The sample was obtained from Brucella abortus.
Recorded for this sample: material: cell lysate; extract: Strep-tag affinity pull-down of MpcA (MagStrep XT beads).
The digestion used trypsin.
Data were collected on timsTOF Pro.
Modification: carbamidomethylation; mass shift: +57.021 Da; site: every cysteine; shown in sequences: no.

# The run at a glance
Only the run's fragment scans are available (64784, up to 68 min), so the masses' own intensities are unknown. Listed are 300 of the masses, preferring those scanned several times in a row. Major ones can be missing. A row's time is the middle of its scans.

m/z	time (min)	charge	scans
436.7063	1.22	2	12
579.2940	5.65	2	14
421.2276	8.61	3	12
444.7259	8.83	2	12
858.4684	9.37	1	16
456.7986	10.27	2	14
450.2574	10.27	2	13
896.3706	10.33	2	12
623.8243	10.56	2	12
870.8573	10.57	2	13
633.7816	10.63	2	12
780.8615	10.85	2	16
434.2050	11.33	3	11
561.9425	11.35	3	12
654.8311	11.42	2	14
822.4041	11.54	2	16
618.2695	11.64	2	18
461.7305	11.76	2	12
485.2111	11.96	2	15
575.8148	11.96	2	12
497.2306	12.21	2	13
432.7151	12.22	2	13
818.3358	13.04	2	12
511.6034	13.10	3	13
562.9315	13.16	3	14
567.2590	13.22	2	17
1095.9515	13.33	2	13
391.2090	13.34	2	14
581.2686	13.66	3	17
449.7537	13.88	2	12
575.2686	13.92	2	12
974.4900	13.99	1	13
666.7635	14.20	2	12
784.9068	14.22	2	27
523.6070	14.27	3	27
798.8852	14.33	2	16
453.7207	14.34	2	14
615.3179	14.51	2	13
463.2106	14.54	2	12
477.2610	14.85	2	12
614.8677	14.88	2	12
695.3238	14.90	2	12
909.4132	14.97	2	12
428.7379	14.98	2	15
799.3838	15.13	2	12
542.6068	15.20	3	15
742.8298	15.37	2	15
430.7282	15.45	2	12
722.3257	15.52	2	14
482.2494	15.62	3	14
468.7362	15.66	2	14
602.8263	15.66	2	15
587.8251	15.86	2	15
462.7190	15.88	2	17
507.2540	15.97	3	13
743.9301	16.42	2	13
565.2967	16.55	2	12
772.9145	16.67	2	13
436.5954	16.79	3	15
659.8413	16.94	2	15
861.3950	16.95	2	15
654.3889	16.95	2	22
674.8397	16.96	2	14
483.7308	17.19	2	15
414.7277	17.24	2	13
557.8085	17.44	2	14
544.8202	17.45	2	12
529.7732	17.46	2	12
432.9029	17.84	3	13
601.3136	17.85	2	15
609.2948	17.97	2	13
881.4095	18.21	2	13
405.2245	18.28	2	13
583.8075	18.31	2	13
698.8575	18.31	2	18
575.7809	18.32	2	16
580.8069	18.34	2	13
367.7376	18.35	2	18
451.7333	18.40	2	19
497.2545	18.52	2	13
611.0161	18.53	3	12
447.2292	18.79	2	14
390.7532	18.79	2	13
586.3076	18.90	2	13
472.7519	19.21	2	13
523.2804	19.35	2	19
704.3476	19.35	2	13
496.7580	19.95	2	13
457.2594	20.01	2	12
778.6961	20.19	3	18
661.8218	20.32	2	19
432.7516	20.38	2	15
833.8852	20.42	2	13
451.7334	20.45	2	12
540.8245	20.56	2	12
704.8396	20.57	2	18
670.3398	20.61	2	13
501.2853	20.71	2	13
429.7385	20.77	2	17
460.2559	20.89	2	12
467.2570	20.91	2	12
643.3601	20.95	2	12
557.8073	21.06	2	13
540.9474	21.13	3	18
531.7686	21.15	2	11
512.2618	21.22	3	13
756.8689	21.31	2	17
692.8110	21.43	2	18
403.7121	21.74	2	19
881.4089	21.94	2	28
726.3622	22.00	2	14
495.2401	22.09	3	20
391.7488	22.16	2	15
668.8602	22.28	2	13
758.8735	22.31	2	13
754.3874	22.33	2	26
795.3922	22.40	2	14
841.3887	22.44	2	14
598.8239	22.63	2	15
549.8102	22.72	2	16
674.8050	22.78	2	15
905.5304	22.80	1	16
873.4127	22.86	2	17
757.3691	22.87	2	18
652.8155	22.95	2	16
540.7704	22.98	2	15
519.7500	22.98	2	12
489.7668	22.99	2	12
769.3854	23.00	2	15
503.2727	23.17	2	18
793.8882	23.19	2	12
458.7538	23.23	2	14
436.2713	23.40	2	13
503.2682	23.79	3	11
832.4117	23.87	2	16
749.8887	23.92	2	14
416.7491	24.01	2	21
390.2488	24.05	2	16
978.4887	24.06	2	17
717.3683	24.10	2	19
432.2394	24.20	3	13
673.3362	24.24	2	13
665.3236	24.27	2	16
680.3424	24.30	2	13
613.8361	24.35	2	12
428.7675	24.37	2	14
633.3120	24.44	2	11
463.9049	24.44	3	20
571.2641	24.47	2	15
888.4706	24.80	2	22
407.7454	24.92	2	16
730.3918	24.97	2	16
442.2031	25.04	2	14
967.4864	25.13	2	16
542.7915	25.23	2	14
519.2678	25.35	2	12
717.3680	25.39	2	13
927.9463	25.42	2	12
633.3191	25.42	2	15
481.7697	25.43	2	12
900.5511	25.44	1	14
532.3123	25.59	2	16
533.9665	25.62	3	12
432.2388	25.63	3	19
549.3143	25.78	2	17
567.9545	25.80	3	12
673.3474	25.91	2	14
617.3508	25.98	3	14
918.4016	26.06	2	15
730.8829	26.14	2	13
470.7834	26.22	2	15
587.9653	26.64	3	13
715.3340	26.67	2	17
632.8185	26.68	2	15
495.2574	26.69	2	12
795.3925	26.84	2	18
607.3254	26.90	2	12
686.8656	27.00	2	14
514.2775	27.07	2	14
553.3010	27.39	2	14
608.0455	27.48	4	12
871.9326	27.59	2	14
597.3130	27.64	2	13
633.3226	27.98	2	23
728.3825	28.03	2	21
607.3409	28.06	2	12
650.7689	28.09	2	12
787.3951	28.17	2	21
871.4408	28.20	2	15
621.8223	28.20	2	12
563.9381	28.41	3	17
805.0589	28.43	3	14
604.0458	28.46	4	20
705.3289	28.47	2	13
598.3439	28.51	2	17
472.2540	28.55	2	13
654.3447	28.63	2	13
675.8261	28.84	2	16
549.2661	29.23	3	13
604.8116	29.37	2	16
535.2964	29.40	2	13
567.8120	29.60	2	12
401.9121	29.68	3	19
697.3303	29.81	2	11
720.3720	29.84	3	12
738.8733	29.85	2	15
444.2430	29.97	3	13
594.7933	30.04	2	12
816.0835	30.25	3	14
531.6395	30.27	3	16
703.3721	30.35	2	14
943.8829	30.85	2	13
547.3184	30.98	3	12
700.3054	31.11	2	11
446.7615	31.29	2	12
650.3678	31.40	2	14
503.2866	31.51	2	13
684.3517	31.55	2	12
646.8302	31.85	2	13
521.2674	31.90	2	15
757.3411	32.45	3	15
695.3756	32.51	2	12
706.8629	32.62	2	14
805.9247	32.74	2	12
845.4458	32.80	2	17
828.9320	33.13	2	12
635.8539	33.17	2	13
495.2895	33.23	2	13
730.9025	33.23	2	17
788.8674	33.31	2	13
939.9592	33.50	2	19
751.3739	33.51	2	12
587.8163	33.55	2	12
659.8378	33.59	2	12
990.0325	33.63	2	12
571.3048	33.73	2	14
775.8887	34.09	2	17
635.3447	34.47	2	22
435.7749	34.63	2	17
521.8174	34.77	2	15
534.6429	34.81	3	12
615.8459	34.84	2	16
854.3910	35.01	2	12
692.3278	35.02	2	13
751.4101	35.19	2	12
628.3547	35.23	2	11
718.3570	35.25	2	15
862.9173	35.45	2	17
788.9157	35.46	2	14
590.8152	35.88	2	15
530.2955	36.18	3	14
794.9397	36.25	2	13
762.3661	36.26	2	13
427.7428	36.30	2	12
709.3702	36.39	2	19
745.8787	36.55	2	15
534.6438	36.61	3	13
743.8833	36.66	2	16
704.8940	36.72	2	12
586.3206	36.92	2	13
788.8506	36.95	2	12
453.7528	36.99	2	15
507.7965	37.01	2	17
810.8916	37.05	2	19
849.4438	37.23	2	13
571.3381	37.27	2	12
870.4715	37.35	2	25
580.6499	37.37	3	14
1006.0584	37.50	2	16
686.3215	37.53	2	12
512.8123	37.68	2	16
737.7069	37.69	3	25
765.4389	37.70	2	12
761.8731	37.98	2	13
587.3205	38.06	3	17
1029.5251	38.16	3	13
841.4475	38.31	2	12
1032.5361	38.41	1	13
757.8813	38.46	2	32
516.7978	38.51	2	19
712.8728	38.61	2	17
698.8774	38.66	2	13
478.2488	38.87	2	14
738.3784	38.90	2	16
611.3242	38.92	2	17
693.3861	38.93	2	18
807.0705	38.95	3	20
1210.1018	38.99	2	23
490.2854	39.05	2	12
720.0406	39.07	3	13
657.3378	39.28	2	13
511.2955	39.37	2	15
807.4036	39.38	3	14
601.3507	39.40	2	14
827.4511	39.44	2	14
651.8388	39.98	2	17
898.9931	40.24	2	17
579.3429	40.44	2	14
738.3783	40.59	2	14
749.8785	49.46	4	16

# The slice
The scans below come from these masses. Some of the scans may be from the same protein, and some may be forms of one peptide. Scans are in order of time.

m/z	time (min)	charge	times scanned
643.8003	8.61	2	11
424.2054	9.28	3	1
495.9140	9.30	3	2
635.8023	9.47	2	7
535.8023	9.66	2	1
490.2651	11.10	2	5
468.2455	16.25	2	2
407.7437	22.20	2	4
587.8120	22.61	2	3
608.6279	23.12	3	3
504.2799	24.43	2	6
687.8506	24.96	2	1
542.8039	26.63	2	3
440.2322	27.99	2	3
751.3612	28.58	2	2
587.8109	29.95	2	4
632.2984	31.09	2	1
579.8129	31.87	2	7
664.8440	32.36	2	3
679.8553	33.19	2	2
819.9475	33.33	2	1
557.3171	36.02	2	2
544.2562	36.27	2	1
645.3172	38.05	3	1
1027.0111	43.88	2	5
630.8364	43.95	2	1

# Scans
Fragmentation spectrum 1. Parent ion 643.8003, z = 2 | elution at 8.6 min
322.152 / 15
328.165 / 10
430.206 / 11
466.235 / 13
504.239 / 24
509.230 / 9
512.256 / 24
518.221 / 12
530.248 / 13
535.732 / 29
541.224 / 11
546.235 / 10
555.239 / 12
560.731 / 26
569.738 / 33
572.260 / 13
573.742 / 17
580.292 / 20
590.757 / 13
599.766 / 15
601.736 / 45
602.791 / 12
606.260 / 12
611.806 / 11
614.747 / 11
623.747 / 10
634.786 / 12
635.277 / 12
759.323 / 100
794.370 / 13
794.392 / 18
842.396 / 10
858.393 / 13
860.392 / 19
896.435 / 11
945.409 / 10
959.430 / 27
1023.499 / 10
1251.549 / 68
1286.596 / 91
Fragment assignments: 322.152 is y2 +M[Oxidation]R, 530.248 is y4 +AH, 759.323 is y6 +DN, 858.393 is y7 +V, 959.430 is y8 +T, 328.165 is b3 +AQQ, 580.292 is y5-CH4SO, 794.392 is y7-CH4SO, 1023.499 is y9-CH4SO, 535.732 is y9-NH3(2+), 599.766 is y10-NH3(2+), 634.786 is precursor-H2O(2+), 635.277 is precursor-NH3(2+), 1286.596 is precursor
Putative peptide: AQQTVDNAHM[Oxidation]R - 0.99

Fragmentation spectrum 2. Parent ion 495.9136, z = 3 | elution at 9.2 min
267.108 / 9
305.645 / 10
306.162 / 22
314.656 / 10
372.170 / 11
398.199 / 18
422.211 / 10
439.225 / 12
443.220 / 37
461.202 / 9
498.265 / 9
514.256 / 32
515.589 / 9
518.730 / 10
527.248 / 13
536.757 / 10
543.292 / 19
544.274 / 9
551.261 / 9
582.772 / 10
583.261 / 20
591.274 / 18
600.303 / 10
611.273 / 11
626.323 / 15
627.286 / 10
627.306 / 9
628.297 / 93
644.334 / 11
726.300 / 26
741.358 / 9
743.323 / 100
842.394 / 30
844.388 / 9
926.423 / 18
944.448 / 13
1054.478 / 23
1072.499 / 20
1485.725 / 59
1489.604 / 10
Fragment assignments: 306.162 is y2 +MR, 443.220 is y3 +H, 514.256 is y4 +A, 628.297 is y5 +N, 314.656 is y5(2+), 743.323 is y6 +D, 372.170 is y6(2+), 842.394 is y7 +V, 543.292 is b5, 644.334 is b6 +T, 611.273 is y5-NH3, 726.300 is y6-NH3, 926.423 is y8-NH3, 1054.478 is y9-NH3, 527.248 is y9-H2O(2+), 591.274 is y10-H2O(2+), 627.286 is y11-NH3(2+), 398.199 is b4-NH3, 626.323 is b6-H2O, 627.306 is b6-NH3, 1485.725 is precursor
Putative peptide: SKAQQTVDNAHMR - 0.99

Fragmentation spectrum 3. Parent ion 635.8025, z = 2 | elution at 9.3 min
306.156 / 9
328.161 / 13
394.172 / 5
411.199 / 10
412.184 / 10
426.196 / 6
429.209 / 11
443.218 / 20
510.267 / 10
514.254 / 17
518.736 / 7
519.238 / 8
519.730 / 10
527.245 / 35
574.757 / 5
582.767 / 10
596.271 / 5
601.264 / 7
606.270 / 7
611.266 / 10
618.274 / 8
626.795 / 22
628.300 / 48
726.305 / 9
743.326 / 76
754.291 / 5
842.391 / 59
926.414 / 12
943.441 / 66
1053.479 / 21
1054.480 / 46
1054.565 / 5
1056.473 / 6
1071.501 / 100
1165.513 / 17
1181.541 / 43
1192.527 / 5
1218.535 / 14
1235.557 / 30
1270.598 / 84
Compared with scan 1, this peptide measures about 16.00 Da lighter. Shared peaks include scan 1's b3. Moved by the same mass: that scan's y2 to 306.156, y4 to 514.254, y6 to 743.326, y7 to 842.391, y8 to 943.441.
Fragment assignments: 306.156 is y2 +MR, 443.218 is y3 +H, 514.254 is y4 +A, 628.300 is y5 +N, 743.326 is y6 +D, 842.391 is y7 +V, 943.441 is y8 +T, 1071.501 is y9 +Q, 328.161 is b3 +AQQ, 429.209 is b4 +T, 426.196 is y3-NH3, 611.266 is y5-NH3, 726.305 is y6-NH3, 926.414 is y8-NH3, 1053.479 is y9-H2O, 1054.480 is y9-NH3, 527.245 is y9-H2O(2+), 1181.541 is y10-H2O, 411.199 is b4-H2O, 412.184 is b4-NH3, 510.267 is b5-H2O, 626.795 is precursor-H2O(2+), 1270.598 is precursor
Putative peptide: AQQTVDNAHMR - 0.99

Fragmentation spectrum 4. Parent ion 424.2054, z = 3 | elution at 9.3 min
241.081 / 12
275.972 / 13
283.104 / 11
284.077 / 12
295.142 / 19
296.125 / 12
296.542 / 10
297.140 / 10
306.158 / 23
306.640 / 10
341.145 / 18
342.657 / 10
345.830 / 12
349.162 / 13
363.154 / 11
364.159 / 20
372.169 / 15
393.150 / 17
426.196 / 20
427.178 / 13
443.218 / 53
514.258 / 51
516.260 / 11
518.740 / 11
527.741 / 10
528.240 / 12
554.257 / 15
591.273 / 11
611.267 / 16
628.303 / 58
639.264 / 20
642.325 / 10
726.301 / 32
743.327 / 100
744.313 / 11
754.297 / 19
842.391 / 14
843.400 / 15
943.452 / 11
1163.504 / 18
The same neutral mass as scan 3, in a different charge state and at about the same time. The peaks in common include scan 3's y2, y3, y4, y5, y6, y7 and y8.
Fragment assignments: 306.158 is y2 +MR, 443.218 is y3 +H, 514.258 is y4 +A, 628.303 is y5 +N, 743.327 is y6 +D, 372.169 is y6(2+), 842.391 is y7 +V, 943.452 is y8 +T, 426.196 is y3-NH3, 611.267 is y5-NH3, 726.301 is y6-NH3, 363.154 is y6-H2O(2+), 527.741 is y9-NH3(2+), 591.273 is y10-H2O(2+), 528.240 is y9-NH3(2+)+i, 843.400 is y7+i
Putative peptide: AQQTVDNAHMR - 0.99

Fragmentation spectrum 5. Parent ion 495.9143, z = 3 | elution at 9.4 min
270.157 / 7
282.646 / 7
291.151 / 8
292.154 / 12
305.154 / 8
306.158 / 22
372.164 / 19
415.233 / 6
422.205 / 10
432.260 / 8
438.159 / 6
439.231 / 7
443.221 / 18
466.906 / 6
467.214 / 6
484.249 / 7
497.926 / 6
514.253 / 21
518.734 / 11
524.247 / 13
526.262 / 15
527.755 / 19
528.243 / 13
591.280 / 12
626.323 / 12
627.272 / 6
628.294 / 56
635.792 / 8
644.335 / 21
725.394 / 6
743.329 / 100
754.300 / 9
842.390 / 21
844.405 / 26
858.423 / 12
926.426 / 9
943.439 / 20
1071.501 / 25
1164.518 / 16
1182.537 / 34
The same precursor as scan 2 and at about the same time. Shared peaks include that scan's b6, y2, y3, y4, y5, y6, y6(2+) and y7.
Fragment assignments: 306.158 is y2 +MR, 443.221 is y3 +H, 514.253 is y4 +A, 628.294 is y5 +N, 743.329 is y6 +D, 372.164 is y6(2+), 842.390 is y7 +V, 943.439 is y8 +T, 1071.501 is y9 +Q, 635.792 is y11(2+) +AQ, 415.233 is b4, 644.335 is b6 +QT, 858.423 is b8 +VD, 926.426 is y8-NH3, 1182.537 is y10-NH3, 591.280 is y10-H2O(2+), 526.262 is b5-NH3, 626.323 is b6-H2O, 725.394 is b7-H2O
Putative peptide: SKAQQTVDNAHMR - 0.99

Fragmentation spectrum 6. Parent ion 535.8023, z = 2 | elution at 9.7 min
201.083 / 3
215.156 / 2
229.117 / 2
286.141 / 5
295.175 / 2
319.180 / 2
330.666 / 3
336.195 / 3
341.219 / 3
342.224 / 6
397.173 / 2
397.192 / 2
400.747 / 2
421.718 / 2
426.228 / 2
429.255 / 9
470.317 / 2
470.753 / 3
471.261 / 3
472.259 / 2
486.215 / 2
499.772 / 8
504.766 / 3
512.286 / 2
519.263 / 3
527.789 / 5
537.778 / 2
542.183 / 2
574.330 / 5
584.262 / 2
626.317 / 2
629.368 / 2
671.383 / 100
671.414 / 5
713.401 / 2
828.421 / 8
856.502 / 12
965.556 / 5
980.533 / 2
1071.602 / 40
Fragment assignments: 574.330 is y5, 671.383 is y6 +P, 336.195 is y6(2+), 856.502 is y8 +GK
Putative peptide: DVGKPVTQAR - 0.85

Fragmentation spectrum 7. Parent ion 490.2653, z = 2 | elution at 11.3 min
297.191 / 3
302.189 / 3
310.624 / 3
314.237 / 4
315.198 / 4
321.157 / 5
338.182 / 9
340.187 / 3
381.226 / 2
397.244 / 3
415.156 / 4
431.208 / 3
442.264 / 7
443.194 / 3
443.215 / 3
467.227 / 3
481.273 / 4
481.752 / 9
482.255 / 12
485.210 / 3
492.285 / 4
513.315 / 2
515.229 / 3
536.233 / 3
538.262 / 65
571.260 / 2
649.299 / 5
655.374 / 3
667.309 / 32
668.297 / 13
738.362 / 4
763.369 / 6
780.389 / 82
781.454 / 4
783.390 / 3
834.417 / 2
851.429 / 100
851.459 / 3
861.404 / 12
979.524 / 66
Fragment assignments: 338.182 is y2 +YR, 467.227 is y3 +E, 538.262 is y4 +A, 667.309 is y5 +E, 780.389 is y6 +L, 851.429 is y7 +A, 442.264 is b4, 321.157 is y2-NH3, 649.299 is y5-H2O, 763.369 is y6-NH3, 481.752 is precursor-NH3(2+), 979.524 is precursor, 443.215 is int(LEAE)
Putative peptide: KALEAEYR - 0.99

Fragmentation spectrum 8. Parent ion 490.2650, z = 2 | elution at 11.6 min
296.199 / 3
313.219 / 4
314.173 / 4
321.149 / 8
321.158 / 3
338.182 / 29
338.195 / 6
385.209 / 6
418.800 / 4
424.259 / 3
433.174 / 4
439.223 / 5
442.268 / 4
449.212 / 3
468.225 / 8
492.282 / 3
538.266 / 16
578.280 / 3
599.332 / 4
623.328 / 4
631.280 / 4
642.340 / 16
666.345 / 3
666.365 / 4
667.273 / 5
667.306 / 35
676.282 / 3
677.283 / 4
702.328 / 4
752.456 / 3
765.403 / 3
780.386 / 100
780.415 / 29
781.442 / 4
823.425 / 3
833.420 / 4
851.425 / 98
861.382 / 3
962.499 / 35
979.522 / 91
Same precursor as scan 7 and at about the same time. The peaks in common include that scan's b4, y2, y4, y5, y6 and y7.
Fragment assignments: 338.182 is y2 +YR, 538.266 is y4 +AE, 667.306 is y5 +E, 780.386 is y6 +L, 851.425 is y7 +A, 313.219 is b3 +KAL, 442.268 is b4 +E, 642.340 is b6 +AE, 321.158 is y2-NH3, 449.212 is y3-H2O, 833.420 is y7-H2O, 296.199 is b3-NH3, 424.259 is b4-H2O, 979.522 is precursor, 314.173 is int(ALE), 385.209 is int(ALEA)
Putative peptide: KALEAEYR - 0.99

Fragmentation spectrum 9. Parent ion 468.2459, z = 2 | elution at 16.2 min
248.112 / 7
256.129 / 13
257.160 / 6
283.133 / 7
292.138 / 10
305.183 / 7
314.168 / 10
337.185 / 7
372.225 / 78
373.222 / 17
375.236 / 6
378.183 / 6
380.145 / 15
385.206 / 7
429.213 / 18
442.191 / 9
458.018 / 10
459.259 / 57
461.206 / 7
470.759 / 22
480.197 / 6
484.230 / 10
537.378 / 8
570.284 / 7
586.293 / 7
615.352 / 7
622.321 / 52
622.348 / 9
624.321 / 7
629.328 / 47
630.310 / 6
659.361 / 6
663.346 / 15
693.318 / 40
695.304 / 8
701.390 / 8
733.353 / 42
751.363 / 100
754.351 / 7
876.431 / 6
Fragment assignments: 372.225 is y4, 459.259 is y5 +S, 622.321 is y6 +Y, 751.363 is y7 +E, 314.168 is b3 +ALE, 257.160 is y3-H2O, 733.353 is y7-H2O, 256.129 is int(SPA), 380.145 is int(EYS)
Putative peptide: ALEYSPAGK - 0.99

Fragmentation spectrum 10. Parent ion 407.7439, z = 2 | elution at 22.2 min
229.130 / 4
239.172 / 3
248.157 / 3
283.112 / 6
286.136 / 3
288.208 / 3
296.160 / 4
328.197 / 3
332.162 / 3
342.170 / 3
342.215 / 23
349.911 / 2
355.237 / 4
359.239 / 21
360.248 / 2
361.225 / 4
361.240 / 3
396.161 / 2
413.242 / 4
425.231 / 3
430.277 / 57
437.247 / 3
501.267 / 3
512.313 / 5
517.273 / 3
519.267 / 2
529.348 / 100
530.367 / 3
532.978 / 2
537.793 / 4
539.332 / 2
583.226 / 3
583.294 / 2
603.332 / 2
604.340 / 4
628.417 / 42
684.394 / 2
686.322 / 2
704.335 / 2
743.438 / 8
Fragment assignments: 359.239 is y3 +LAR, 430.277 is y4 +A, 529.348 is y5 +V, 628.417 is y6 +V, 743.438 is y7 +D, 286.136 is b3 +ADV, 229.130 is y2-NH3, 342.215 is y3-NH3, 512.313 is y5-NH3
Putative peptide: ADVVALAR - 0.99

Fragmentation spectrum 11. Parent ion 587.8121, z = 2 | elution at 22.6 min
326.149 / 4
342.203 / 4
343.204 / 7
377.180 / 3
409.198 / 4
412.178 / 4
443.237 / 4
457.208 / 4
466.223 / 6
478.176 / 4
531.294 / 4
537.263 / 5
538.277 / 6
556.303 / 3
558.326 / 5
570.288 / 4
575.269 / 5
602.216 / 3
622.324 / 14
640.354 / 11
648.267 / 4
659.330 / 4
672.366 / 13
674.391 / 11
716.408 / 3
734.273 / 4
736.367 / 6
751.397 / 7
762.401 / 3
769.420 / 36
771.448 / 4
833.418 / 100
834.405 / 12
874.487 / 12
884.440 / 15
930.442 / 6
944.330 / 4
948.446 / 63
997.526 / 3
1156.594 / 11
Fragment assignments: 622.324 is y5, 736.367 is y6 +N, 833.418 is y7 +P, 948.446 is y8 +D, 342.203 is b3 +LLD, 558.326 is y5-CH4SO, 672.366 is y6-CH4SO, 769.420 is y7-CH4SO, 930.442 is y8-H2O, 326.149 is int(PNN)
Putative peptide: LLDPNNM[Oxidation]TLK - 0.90

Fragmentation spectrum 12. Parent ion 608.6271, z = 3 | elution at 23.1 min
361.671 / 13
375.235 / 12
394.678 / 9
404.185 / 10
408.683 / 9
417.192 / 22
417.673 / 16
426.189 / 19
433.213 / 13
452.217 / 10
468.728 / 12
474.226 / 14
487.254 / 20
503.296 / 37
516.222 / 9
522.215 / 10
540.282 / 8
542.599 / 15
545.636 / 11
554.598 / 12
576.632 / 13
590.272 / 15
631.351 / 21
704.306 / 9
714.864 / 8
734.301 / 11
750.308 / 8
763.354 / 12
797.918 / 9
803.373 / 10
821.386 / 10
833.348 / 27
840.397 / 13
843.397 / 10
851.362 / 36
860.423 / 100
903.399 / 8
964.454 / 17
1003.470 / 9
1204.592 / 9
Fragment assignments: 375.235 is y3 +TVR, 503.296 is y4 +Q, 631.351 is y5 +Q, 860.423 is y8 +GGD, 487.254 is y9(2+) +I, 516.222 is b4, 750.308 is b6 +SF, 851.362 is b7 +T, 426.189 is b7(2+), 964.454 is b8 +I, 843.397 is y8-NH3, 1204.592 is y11-NH3, 833.348 is b7-H2O, 417.673 is b7-NH3(2+), 474.226 is b8-NH3(2+), 1003.470 is b9-H2O
Putative peptide: QYSHSFTIGGDQQTVR - 0.90

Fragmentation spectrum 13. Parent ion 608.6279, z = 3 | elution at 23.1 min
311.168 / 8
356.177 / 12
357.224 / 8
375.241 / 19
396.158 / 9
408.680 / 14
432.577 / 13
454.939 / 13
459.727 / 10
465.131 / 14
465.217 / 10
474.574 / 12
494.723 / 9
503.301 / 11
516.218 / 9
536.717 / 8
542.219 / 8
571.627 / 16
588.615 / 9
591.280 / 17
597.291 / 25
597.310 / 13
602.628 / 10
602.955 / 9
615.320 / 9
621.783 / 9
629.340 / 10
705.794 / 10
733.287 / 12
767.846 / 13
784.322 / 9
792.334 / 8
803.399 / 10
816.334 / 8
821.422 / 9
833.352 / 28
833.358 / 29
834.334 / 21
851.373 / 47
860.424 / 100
Same precursor as scan 12 and at about the same time. The peaks in common include scan 12's b4, b7, y3, y4 and y8.
Fragment assignments: 375.241 is y3 +TVR, 503.301 is y4 +Q, 803.399 is y7 +GDQ, 860.424 is y8 +G, 516.218 is b4, 851.373 is b7 +SFT, 357.224 is y3-H2O, 733.287 is b6-NH3, 833.358 is b7-H2O, 834.334 is b7-NH3, 602.628 is precursor-H2O(3+), 602.955 is precursor-NH3(3+)
Putative peptide: QYSHSFTIGGDQQTVR - 0.90

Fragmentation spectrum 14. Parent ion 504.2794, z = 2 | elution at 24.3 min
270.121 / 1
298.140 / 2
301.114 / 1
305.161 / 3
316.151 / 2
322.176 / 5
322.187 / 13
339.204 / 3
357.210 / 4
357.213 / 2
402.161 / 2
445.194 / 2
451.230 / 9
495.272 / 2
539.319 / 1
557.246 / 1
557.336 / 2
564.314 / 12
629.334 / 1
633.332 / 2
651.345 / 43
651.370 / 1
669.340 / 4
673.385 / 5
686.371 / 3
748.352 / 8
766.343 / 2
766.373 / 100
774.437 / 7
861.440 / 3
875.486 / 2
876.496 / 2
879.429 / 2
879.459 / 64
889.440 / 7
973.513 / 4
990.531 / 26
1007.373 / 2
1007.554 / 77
Fragment assignments: 322.187 is y2 +FR, 451.230 is y3 +E, 564.314 is y4 +L, 651.345 is y5 +S, 766.373 is y6 +D, 879.459 is y7 +L, 357.213 is b3 +KLD, 686.371 is b6 +SLE, 305.161 is y2-NH3, 633.332 is y5-H2O, 861.440 is y7-H2O, 339.204 is b3-H2O, 539.319 is b5-H2O, 669.340 is b6-NH3, 495.272 is precursor-H2O(2+), 1007.554 is precursor, 298.140 is int(LDS-H2O), 316.151 is int(LDS), 445.194 is int(DSLE)
Putative peptide: KLDSLEFR - 0.99

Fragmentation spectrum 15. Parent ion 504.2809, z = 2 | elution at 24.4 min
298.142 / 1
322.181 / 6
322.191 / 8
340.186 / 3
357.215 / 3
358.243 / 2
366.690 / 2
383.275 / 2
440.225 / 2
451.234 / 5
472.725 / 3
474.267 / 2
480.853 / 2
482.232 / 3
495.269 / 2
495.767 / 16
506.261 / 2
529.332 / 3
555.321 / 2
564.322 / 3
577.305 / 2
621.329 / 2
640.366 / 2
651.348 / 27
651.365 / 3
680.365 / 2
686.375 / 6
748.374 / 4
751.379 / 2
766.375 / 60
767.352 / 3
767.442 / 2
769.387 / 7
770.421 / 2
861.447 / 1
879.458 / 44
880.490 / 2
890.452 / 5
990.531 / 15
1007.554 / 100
The same precursor as scan 14 and at about the same time. Shared peaks include scan 14's b3, b6, y2, y3, y4, y5, y6 and y7.
Fragment assignments: 322.191 is y2 +FR, 451.234 is y3 +E, 564.322 is y4 +L, 651.348 is y5 +S, 766.375 is y6 +D, 879.458 is y7 +L, 440.225 is y7(2+), 357.215 is b3 +KLD, 686.375 is b6 +SLE, 748.374 is y6-H2O, 861.447 is y7-H2O, 340.186 is b3-NH3, 495.269 is precursor-H2O(2+), 495.767 is precursor-NH3(2+), 1007.554 is precursor
Putative peptide: KLDSLEFR - 0.99

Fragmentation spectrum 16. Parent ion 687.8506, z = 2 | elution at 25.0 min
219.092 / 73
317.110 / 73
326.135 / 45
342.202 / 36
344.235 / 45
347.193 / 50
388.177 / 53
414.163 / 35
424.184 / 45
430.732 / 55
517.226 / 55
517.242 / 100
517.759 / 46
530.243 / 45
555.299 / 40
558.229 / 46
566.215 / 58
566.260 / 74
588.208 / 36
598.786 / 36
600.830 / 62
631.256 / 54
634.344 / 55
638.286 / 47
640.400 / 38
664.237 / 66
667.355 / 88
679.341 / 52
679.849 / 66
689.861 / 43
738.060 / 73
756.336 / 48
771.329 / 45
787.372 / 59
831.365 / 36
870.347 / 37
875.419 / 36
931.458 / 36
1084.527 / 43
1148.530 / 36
Fragment assignments: 347.193 is y3 +KAE, 1148.530 is y10, 342.202 is b3 +LLD, 1084.527 is y10-CH4SO, 566.260 is y10-NH3(2+), 679.341 is precursor-NH3(2+), 679.849 is precursor-NH3(2+)+i
Putative peptide: LLDPNNM[Oxidation]TLKAE - 0.90

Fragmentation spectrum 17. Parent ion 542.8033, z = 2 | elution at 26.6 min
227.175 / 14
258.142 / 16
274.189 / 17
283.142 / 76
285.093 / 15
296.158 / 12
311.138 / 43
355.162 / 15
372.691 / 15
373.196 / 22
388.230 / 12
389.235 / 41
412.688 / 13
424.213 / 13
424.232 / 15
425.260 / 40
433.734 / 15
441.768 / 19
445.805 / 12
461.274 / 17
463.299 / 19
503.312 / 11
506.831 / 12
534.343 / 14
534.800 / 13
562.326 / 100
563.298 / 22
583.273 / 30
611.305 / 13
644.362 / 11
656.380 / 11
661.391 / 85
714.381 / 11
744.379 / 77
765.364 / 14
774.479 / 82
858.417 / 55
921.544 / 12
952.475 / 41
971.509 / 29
Fragment assignments: 425.260 is y3 +LHR, 562.326 is y4 +H, 661.391 is y5 +V, 774.479 is y6 +I, 921.544 is y7 +F, 461.274 is y7(2+), 311.138 is b2 +YF, 644.362 is y5-NH3, 283.142 is a2
Putative peptide: YFIVHLHR - 0.90

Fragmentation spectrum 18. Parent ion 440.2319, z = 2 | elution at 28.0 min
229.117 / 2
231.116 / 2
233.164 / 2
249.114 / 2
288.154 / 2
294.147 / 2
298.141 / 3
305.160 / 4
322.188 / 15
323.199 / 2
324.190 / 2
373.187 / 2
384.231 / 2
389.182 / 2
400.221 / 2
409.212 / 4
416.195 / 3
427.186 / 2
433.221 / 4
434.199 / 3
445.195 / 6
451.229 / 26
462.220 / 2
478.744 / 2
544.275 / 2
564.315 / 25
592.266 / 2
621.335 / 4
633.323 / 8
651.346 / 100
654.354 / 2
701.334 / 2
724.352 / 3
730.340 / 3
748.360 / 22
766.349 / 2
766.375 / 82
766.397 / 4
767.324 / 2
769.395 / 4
Relative to scan 14, the neutral mass is about 128.10 Da lighter. Recurring here: that scan's y2, y3, y4, y5 and y6. Moved by the same mass: that scan's b3 to 229.117 (b2 here).
Fragment assignments: 322.188 is y2 +FR, 451.229 is y3 +E, 564.315 is y4 +L, 651.346 is y5 +S, 766.375 is y6 +D, 229.117 is b2 +LD, 305.160 is y2-NH3, 433.221 is y3-H2O, 434.199 is y3-NH3, 748.360 is y6-H2O, 298.141 is b3-H2O, 288.154 is a3, 445.195 is int(DSLE)
Putative peptide: LDSLEFR - 0.99

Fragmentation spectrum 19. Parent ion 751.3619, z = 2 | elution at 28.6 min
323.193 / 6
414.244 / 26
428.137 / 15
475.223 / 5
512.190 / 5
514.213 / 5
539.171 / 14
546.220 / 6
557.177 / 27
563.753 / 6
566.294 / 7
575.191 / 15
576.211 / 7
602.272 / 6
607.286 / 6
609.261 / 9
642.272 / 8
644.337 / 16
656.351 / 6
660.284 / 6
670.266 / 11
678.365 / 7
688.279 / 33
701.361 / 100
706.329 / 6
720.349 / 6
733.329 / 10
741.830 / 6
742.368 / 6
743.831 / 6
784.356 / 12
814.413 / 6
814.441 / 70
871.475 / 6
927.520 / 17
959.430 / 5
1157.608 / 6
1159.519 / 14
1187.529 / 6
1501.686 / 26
Fragment assignments: 959.430 is y8, 644.337 is b6, 742.368 is precursor-H2O(2+)
Putative peptide: SKAQQTVDNAHM[Oxidation]R - 0.60

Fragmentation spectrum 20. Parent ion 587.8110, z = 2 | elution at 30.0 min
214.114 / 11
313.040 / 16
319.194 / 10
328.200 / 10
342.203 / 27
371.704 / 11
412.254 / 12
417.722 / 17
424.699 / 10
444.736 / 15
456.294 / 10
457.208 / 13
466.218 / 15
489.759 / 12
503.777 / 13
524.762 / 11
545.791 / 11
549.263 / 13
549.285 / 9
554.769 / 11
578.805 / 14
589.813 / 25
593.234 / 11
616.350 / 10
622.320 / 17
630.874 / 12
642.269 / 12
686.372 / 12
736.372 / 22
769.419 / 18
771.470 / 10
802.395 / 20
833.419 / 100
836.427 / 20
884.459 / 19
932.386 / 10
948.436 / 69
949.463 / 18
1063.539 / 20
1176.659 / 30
Same precursor as scan 11, but 7 min later. Shared peaks include scan 11's b3, y5, y6, y7 and y8.
Fragment assignments: 622.320 is y5, 736.372 is y6 +N, 833.419 is y7 +P, 948.436 is y8 +D, 342.203 is b3 +LLD, 769.419 is y7-CH4SO, 466.218 is y8-NH3(2+), 578.805 is precursor-H2O(2+)
Putative peptide: LLDPNNM[Oxidation]TLK - 0.90

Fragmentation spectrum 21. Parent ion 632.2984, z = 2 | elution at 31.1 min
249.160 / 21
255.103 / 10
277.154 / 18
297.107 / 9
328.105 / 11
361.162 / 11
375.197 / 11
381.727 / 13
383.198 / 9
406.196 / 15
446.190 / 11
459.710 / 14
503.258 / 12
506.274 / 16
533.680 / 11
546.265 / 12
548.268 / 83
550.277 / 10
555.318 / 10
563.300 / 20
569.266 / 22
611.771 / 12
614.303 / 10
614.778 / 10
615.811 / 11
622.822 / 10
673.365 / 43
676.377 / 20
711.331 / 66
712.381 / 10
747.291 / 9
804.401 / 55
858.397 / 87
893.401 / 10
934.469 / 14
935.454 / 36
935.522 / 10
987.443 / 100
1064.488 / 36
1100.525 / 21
Fragment assignments: 548.268 is y6, 711.331 is y7 +Y, 858.397 is y8 +F, 987.443 is y9 +E, 1100.525 is y10 +L, 277.154 is b2 +YL, 406.196 is b3 +E, 249.160 is a2
Putative peptide: YLEFYGASADK - 0.99
Probable second peptide in the scan: VVEMMGLQAER (2+, m/z 631.81): 375.197 is y3, 503.258 is y4, 673.365 is y6, 804.401 is y7, 1064.488 is y9

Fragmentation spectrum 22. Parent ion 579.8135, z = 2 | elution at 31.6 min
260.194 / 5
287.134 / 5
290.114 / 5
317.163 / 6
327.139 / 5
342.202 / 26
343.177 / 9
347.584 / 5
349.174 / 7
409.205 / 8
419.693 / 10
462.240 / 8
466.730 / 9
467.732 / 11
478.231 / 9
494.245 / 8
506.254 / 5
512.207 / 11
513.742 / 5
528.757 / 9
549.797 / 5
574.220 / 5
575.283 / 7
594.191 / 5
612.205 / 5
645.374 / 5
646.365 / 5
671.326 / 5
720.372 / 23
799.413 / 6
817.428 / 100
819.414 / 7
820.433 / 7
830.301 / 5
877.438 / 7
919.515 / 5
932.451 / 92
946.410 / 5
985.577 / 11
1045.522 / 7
Relative to scan 20, the neutral mass is about 16.00 Da lighter. The peaks in common include that scan's b3. Shifted by that mass: scan 20's y6 to 720.372, y7 to 817.428, y8 to 932.451.
Fragment assignments: 260.194 is y2 +LK, 720.372 is y6, 817.428 is y7 +P, 932.451 is y8 +D, 466.730 is y8(2+), 342.202 is b3 +LLD, 799.413 is y7-H2O
Putative peptide: LLDPNNMTLK - 0.99

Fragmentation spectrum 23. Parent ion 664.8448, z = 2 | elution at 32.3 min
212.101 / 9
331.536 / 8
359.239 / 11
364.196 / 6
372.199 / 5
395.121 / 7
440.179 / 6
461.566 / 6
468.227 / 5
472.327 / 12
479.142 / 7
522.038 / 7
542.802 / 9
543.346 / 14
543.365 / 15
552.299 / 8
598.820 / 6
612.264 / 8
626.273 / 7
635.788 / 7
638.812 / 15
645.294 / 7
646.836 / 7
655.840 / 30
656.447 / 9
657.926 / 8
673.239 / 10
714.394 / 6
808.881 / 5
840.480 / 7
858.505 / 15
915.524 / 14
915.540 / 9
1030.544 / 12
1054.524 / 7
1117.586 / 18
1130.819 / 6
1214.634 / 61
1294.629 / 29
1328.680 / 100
Fragment assignments: 359.239 is y3 +IAR, 472.327 is y4 +L, 543.365 is y5 +A, 656.447 is y6 +L, 858.505 is y8 +SD, 915.524 is y9 +G, 1030.544 is y10 +D, 1117.586 is y11 +S, 1214.634 is y12 +P, 212.101 is b2 +NP, 673.239 is b7, 840.480 is y8-H2O, 598.820 is y12-H2O(2+), 655.840 is precursor-H2O(2+), 1328.680 is precursor
Putative peptide: NPSDGSDLALIAR - 0.99

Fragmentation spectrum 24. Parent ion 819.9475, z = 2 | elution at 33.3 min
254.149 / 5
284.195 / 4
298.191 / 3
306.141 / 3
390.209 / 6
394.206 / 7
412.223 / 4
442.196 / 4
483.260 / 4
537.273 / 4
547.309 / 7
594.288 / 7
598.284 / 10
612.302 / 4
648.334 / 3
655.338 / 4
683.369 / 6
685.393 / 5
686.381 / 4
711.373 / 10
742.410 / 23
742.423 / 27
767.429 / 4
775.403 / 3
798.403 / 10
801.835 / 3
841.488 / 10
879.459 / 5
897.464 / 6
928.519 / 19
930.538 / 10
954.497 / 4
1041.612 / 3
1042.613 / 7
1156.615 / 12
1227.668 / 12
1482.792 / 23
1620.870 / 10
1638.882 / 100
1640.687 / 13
Fragment assignments: 390.209 is y3 +SQR, 685.393 is y6 +PVV, 742.423 is y7 +G, 841.488 is y8 +V, 928.519 is y9 +S, 1041.612 is y10 +L, 1156.615 is y11 +D, 1227.668 is y12 +A, 1482.792 is y15 +PAS, 254.149 is b3 +VGP, 412.223 is b5 +AS, 483.260 is b6 +A, 598.284 is b7 +D, 711.373 is b8 +L, 798.403 is b9 +S, 897.464 is b10 +V, 954.497 is b11 +G, 394.206 is b5-H2O, 879.459 is b10-H2O, 683.369 is a8, 1638.882 is precursor, 442.196 is int(PASAD)
Putative peptide: VGPASADLSVGPVVSQR - 0.99

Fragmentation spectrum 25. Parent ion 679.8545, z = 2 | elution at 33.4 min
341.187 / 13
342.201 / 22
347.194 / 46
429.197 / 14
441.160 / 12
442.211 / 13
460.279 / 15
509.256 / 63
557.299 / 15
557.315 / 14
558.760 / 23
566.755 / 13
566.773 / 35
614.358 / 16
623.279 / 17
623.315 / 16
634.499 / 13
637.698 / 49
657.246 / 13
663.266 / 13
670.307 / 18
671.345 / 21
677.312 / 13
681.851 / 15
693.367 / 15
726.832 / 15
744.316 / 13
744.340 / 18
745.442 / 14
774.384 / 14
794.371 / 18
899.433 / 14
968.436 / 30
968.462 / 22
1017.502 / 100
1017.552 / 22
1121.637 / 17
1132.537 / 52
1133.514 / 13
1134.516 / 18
Against scan 16, the neutral mass is about 15.99 Da lighter. Recurring here: scan 16's b3 and y3. Moved by the same mass: that scan's y10 to 1132.537.
Fragment assignments: 347.194 is y3 +KAE, 460.279 is y4 +L, 1017.502 is y9, 509.256 is y9(2+), 1132.537 is y10 +D, 566.773 is y10(2+), 623.315 is y11(2+) +L, 342.201 is b3 +LLD, 899.433 is b8, 671.345 is precursor-NH3(2+)
Putative peptide: LLDPNNMTLKAE - 0.90

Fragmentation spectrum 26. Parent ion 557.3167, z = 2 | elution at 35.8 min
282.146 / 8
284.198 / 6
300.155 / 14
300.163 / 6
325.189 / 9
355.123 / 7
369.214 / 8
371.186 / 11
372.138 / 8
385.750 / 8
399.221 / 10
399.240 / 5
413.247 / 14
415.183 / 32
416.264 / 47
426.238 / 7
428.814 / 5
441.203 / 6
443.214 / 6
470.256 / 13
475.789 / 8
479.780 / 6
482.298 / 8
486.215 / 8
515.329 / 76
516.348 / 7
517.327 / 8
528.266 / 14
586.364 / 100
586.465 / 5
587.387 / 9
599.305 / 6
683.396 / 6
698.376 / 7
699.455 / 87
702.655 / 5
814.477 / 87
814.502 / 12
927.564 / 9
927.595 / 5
Fragment assignments: 416.264 is y4, 515.329 is y5 +V, 586.364 is y6 +A, 699.455 is y7 +L, 814.477 is y8 +D, 927.564 is y9 +I, 300.155 is b3 +ADI, 415.183 is b4 +D, 528.266 is b5 +L, 599.305 is b6 +A, 698.376 is b7 +V, 300.163 is y3-NH3, 399.240 is y4-NH3, 282.146 is b3-H2O, 284.198 is int(LAV)
Putative peptide: ADIDLAVVAAR - 0.99

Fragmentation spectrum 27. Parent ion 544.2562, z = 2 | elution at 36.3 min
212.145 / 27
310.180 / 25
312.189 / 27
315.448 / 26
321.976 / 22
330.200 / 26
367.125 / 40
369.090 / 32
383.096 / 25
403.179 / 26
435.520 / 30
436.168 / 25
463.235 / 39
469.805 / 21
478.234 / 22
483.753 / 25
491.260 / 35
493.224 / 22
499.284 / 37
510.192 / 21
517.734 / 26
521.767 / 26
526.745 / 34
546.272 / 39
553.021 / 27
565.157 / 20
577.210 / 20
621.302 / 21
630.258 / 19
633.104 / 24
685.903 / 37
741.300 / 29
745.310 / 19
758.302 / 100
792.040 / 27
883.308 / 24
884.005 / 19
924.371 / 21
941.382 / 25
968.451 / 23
Fragment assignments: 330.200 is y3 +PLT, 758.302 is b7, 968.451 is b9 +PL, 312.189 is y3-H2O, 367.125 is b4-NH3
Putative peptide: NPDGSWTPLT - 0.35

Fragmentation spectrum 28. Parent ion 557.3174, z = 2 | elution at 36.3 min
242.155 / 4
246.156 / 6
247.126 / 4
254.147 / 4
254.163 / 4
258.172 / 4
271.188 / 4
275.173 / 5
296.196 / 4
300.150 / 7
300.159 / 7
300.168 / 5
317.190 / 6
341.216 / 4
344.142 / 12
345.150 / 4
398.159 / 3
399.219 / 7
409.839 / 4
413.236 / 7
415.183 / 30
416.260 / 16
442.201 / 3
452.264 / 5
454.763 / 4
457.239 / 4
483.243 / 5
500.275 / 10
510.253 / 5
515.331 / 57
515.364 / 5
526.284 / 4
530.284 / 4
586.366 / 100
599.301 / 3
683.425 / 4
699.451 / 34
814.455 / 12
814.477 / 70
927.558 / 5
The same precursor as scan 26. The peaks in common include that scan's b4, b6, y4, y5, y6, y7, y8 and y9.
Fragment assignments: 246.156 is y2 +AR, 317.190 is y3 +A, 416.260 is y4 +V, 515.331 is y5 +V, 258.172 is y5(2+), 586.366 is y6 +A, 699.451 is y7 +L, 814.477 is y8 +D, 927.558 is y9 +I, 300.159 is b3 +ADI, 415.183 is b4 +D, 599.301 is b6 +LA, 300.168 is y3-NH3, 510.253 is b5-H2O, 341.216 is int(AVVA), 344.142 is int(DID), 413.236 is int(IDLA)
Putative peptide: ADIDLAVVAAR - 0.99

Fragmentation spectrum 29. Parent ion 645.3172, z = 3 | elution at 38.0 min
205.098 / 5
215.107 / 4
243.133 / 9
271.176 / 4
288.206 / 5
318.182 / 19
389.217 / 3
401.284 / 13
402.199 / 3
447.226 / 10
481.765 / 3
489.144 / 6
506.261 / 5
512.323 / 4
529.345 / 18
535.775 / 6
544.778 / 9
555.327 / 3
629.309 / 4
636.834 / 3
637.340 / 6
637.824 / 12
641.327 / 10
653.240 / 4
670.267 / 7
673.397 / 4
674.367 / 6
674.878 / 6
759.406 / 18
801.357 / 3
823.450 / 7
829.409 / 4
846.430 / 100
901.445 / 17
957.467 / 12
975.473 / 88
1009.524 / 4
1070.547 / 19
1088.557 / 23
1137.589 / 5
Fragment assignments: -
Putative peptide: no reliable match

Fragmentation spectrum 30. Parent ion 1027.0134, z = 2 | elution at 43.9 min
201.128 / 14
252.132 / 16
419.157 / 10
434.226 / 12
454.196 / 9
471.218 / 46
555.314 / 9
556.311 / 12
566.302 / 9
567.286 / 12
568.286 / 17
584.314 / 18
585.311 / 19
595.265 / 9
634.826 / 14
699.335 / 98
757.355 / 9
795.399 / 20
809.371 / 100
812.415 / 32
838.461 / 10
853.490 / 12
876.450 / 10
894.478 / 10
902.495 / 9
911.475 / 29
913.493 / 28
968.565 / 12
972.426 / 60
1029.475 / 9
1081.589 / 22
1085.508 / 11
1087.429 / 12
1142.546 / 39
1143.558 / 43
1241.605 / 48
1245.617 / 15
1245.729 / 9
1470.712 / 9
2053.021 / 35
Fragment assignments: 434.226 is y4, 809.371 is y7 +PDY, 972.426 is y8 +Y, 1085.508 is y9 +I, 1142.546 is y10 +G, 1241.605 is y11 +V, 471.218 is b4, 584.314 is b5 +L, 699.335 is b6 +D, 812.415 is b7 +I, 911.475 is b8 +V, 1081.589 is b10 +GI, 454.196 is b4-NH3, 566.302 is b5-H2O, 567.286 is b5-NH3, 795.399 is b7-NH3, 556.311 is a5, 2053.021 is precursor, 1143.558 is y10+i
Putative peptide: DLQNLDIVGIYPDYESAK - 0.99

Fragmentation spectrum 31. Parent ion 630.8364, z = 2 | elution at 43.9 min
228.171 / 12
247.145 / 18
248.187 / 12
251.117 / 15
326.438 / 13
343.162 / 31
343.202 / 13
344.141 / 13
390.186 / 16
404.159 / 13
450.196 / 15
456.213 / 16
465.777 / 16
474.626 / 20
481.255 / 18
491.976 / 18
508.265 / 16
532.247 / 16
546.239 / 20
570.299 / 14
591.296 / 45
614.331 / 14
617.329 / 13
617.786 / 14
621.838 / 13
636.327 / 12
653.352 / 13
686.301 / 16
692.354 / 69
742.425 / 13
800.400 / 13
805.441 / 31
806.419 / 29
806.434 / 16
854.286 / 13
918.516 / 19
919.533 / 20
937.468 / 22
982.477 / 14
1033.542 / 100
Fragment assignments: 591.296 is y5, 692.354 is y6 +T, 805.441 is y7 +L, 918.516 is y8 +L, 1033.542 is y9 +D, 343.162 is b3 +NID, 508.265 is y9-H2O(2+), 653.352 is b6-NH3, 621.838 is precursor-H2O(2+)
Putative peptide: NIDLLTDLESK - 0.99

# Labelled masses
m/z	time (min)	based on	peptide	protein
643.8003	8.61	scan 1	AQQTVDNAHM[Oxidation]R	DUF4170 domain-containing protein (Q579N2)
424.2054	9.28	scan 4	AQQTVDNAHMR	DUF4170 domain-containing protein (Q579N2)
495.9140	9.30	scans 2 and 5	SKAQQTVDNAHMR	DUF4170 domain-containing protein (Q579N2)
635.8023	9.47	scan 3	AQQTVDNAHMR	DUF4170 domain-containing protein (Q579N2)
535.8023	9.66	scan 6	DVGKPVTQAR	Aldehyde dehydrogenase family protein (Q576U8)
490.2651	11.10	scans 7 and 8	KALEAEYR	Outer membrane lipoprotein-related protein (Q57ED4)
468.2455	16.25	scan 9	ALEYSPAGK	Outer membrane lipoprotein-related protein (Q57ED4)
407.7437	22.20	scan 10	ADVVALAR	Aldehyde dehydrogenase family protein (Q576U8)
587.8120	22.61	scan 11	LLDPNNM[Oxidation]TLK	DUF4170 domain-containing protein (Q579N2)
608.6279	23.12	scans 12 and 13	QYSHSFTIGGDQQTVR	Outer membrane lipoprotein-related protein (Q57ED4)
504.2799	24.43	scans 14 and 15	KLDSLEFR	DUF4170 domain-containing protein (Q579N2)
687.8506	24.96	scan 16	LLDPNNM[Oxidation]TLKAE	DUF4170 domain-containing protein (Q579N2)
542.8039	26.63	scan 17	YFIVHLHR	DUF4170 domain-containing protein (Q579N2)
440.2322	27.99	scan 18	LDSLEFR	DUF4170 domain-containing protein (Q579N2)
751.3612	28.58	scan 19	SKAQQTVDNAHM[Oxidation]R (uncertain)	DUF4170 domain-containing protein (Q579N2), if the peptide is right
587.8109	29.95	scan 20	LLDPNNM[Oxidation]TLK	DUF4170 domain-containing protein (Q579N2)
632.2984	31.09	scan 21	YLEFYGASADK	Aldehyde dehydrogenase family protein (Q576U8)
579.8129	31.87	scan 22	LLDPNNMTLK	DUF4170 domain-containing protein (Q579N2)
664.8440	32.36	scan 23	NPSDGSDLALIAR	Aldehyde dehydrogenase family protein (Q576U8)
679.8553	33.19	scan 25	LLDPNNMTLKAE	DUF4170 domain-containing protein (Q579N2)
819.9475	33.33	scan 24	VGPASADLSVGPVVSQR	Aldehyde dehydrogenase family protein (Q576U8)
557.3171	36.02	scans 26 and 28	ADIDLAVVAAR	Aldehyde dehydrogenase family protein (Q576U8)
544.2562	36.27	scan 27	NPDGSWTPLT (only a guess)	Outer membrane lipoprotein-related protein (Q57ED4), if the peptide is right
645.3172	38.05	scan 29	no label	-
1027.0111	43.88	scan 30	DLQNLDIVGIYPDYESAK	DUF4170 domain-containing protein (Q579N2)
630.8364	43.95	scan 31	NIDLLTDLESK	Aldehyde dehydrogenase family protein (Q576U8)

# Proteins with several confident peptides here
- Scans 1, 2, 3, 4, 5, 11, 14, 15, 16, 17, 18, 20, 22, 25 and 30: 8 peptides of DUF4170 domain-containing protein (BruAb2_0209, Q579N2). These scans cover residues 21-46 and 51-83 of its 83 residues. Scan 19 may belong here too.
- Scans 6, 10, 21, 23, 24, 26, 28 and 31: 7 peptides of Aldehyde dehydrogenase family protein (BruAb2_0954, Q576U8). These scans cover residues 43-55, 59-69, 98-137 and 329-345 of its 495 residues.
- Scans 7, 8, 9, 12 and 13: 3 peptides of Outer membrane lipoprotein-related protein (BruAb1_0625, Q57ED4). These scans cover residues 86-102 and 131-146 of its 161 residues. Scan 27 may belong here too.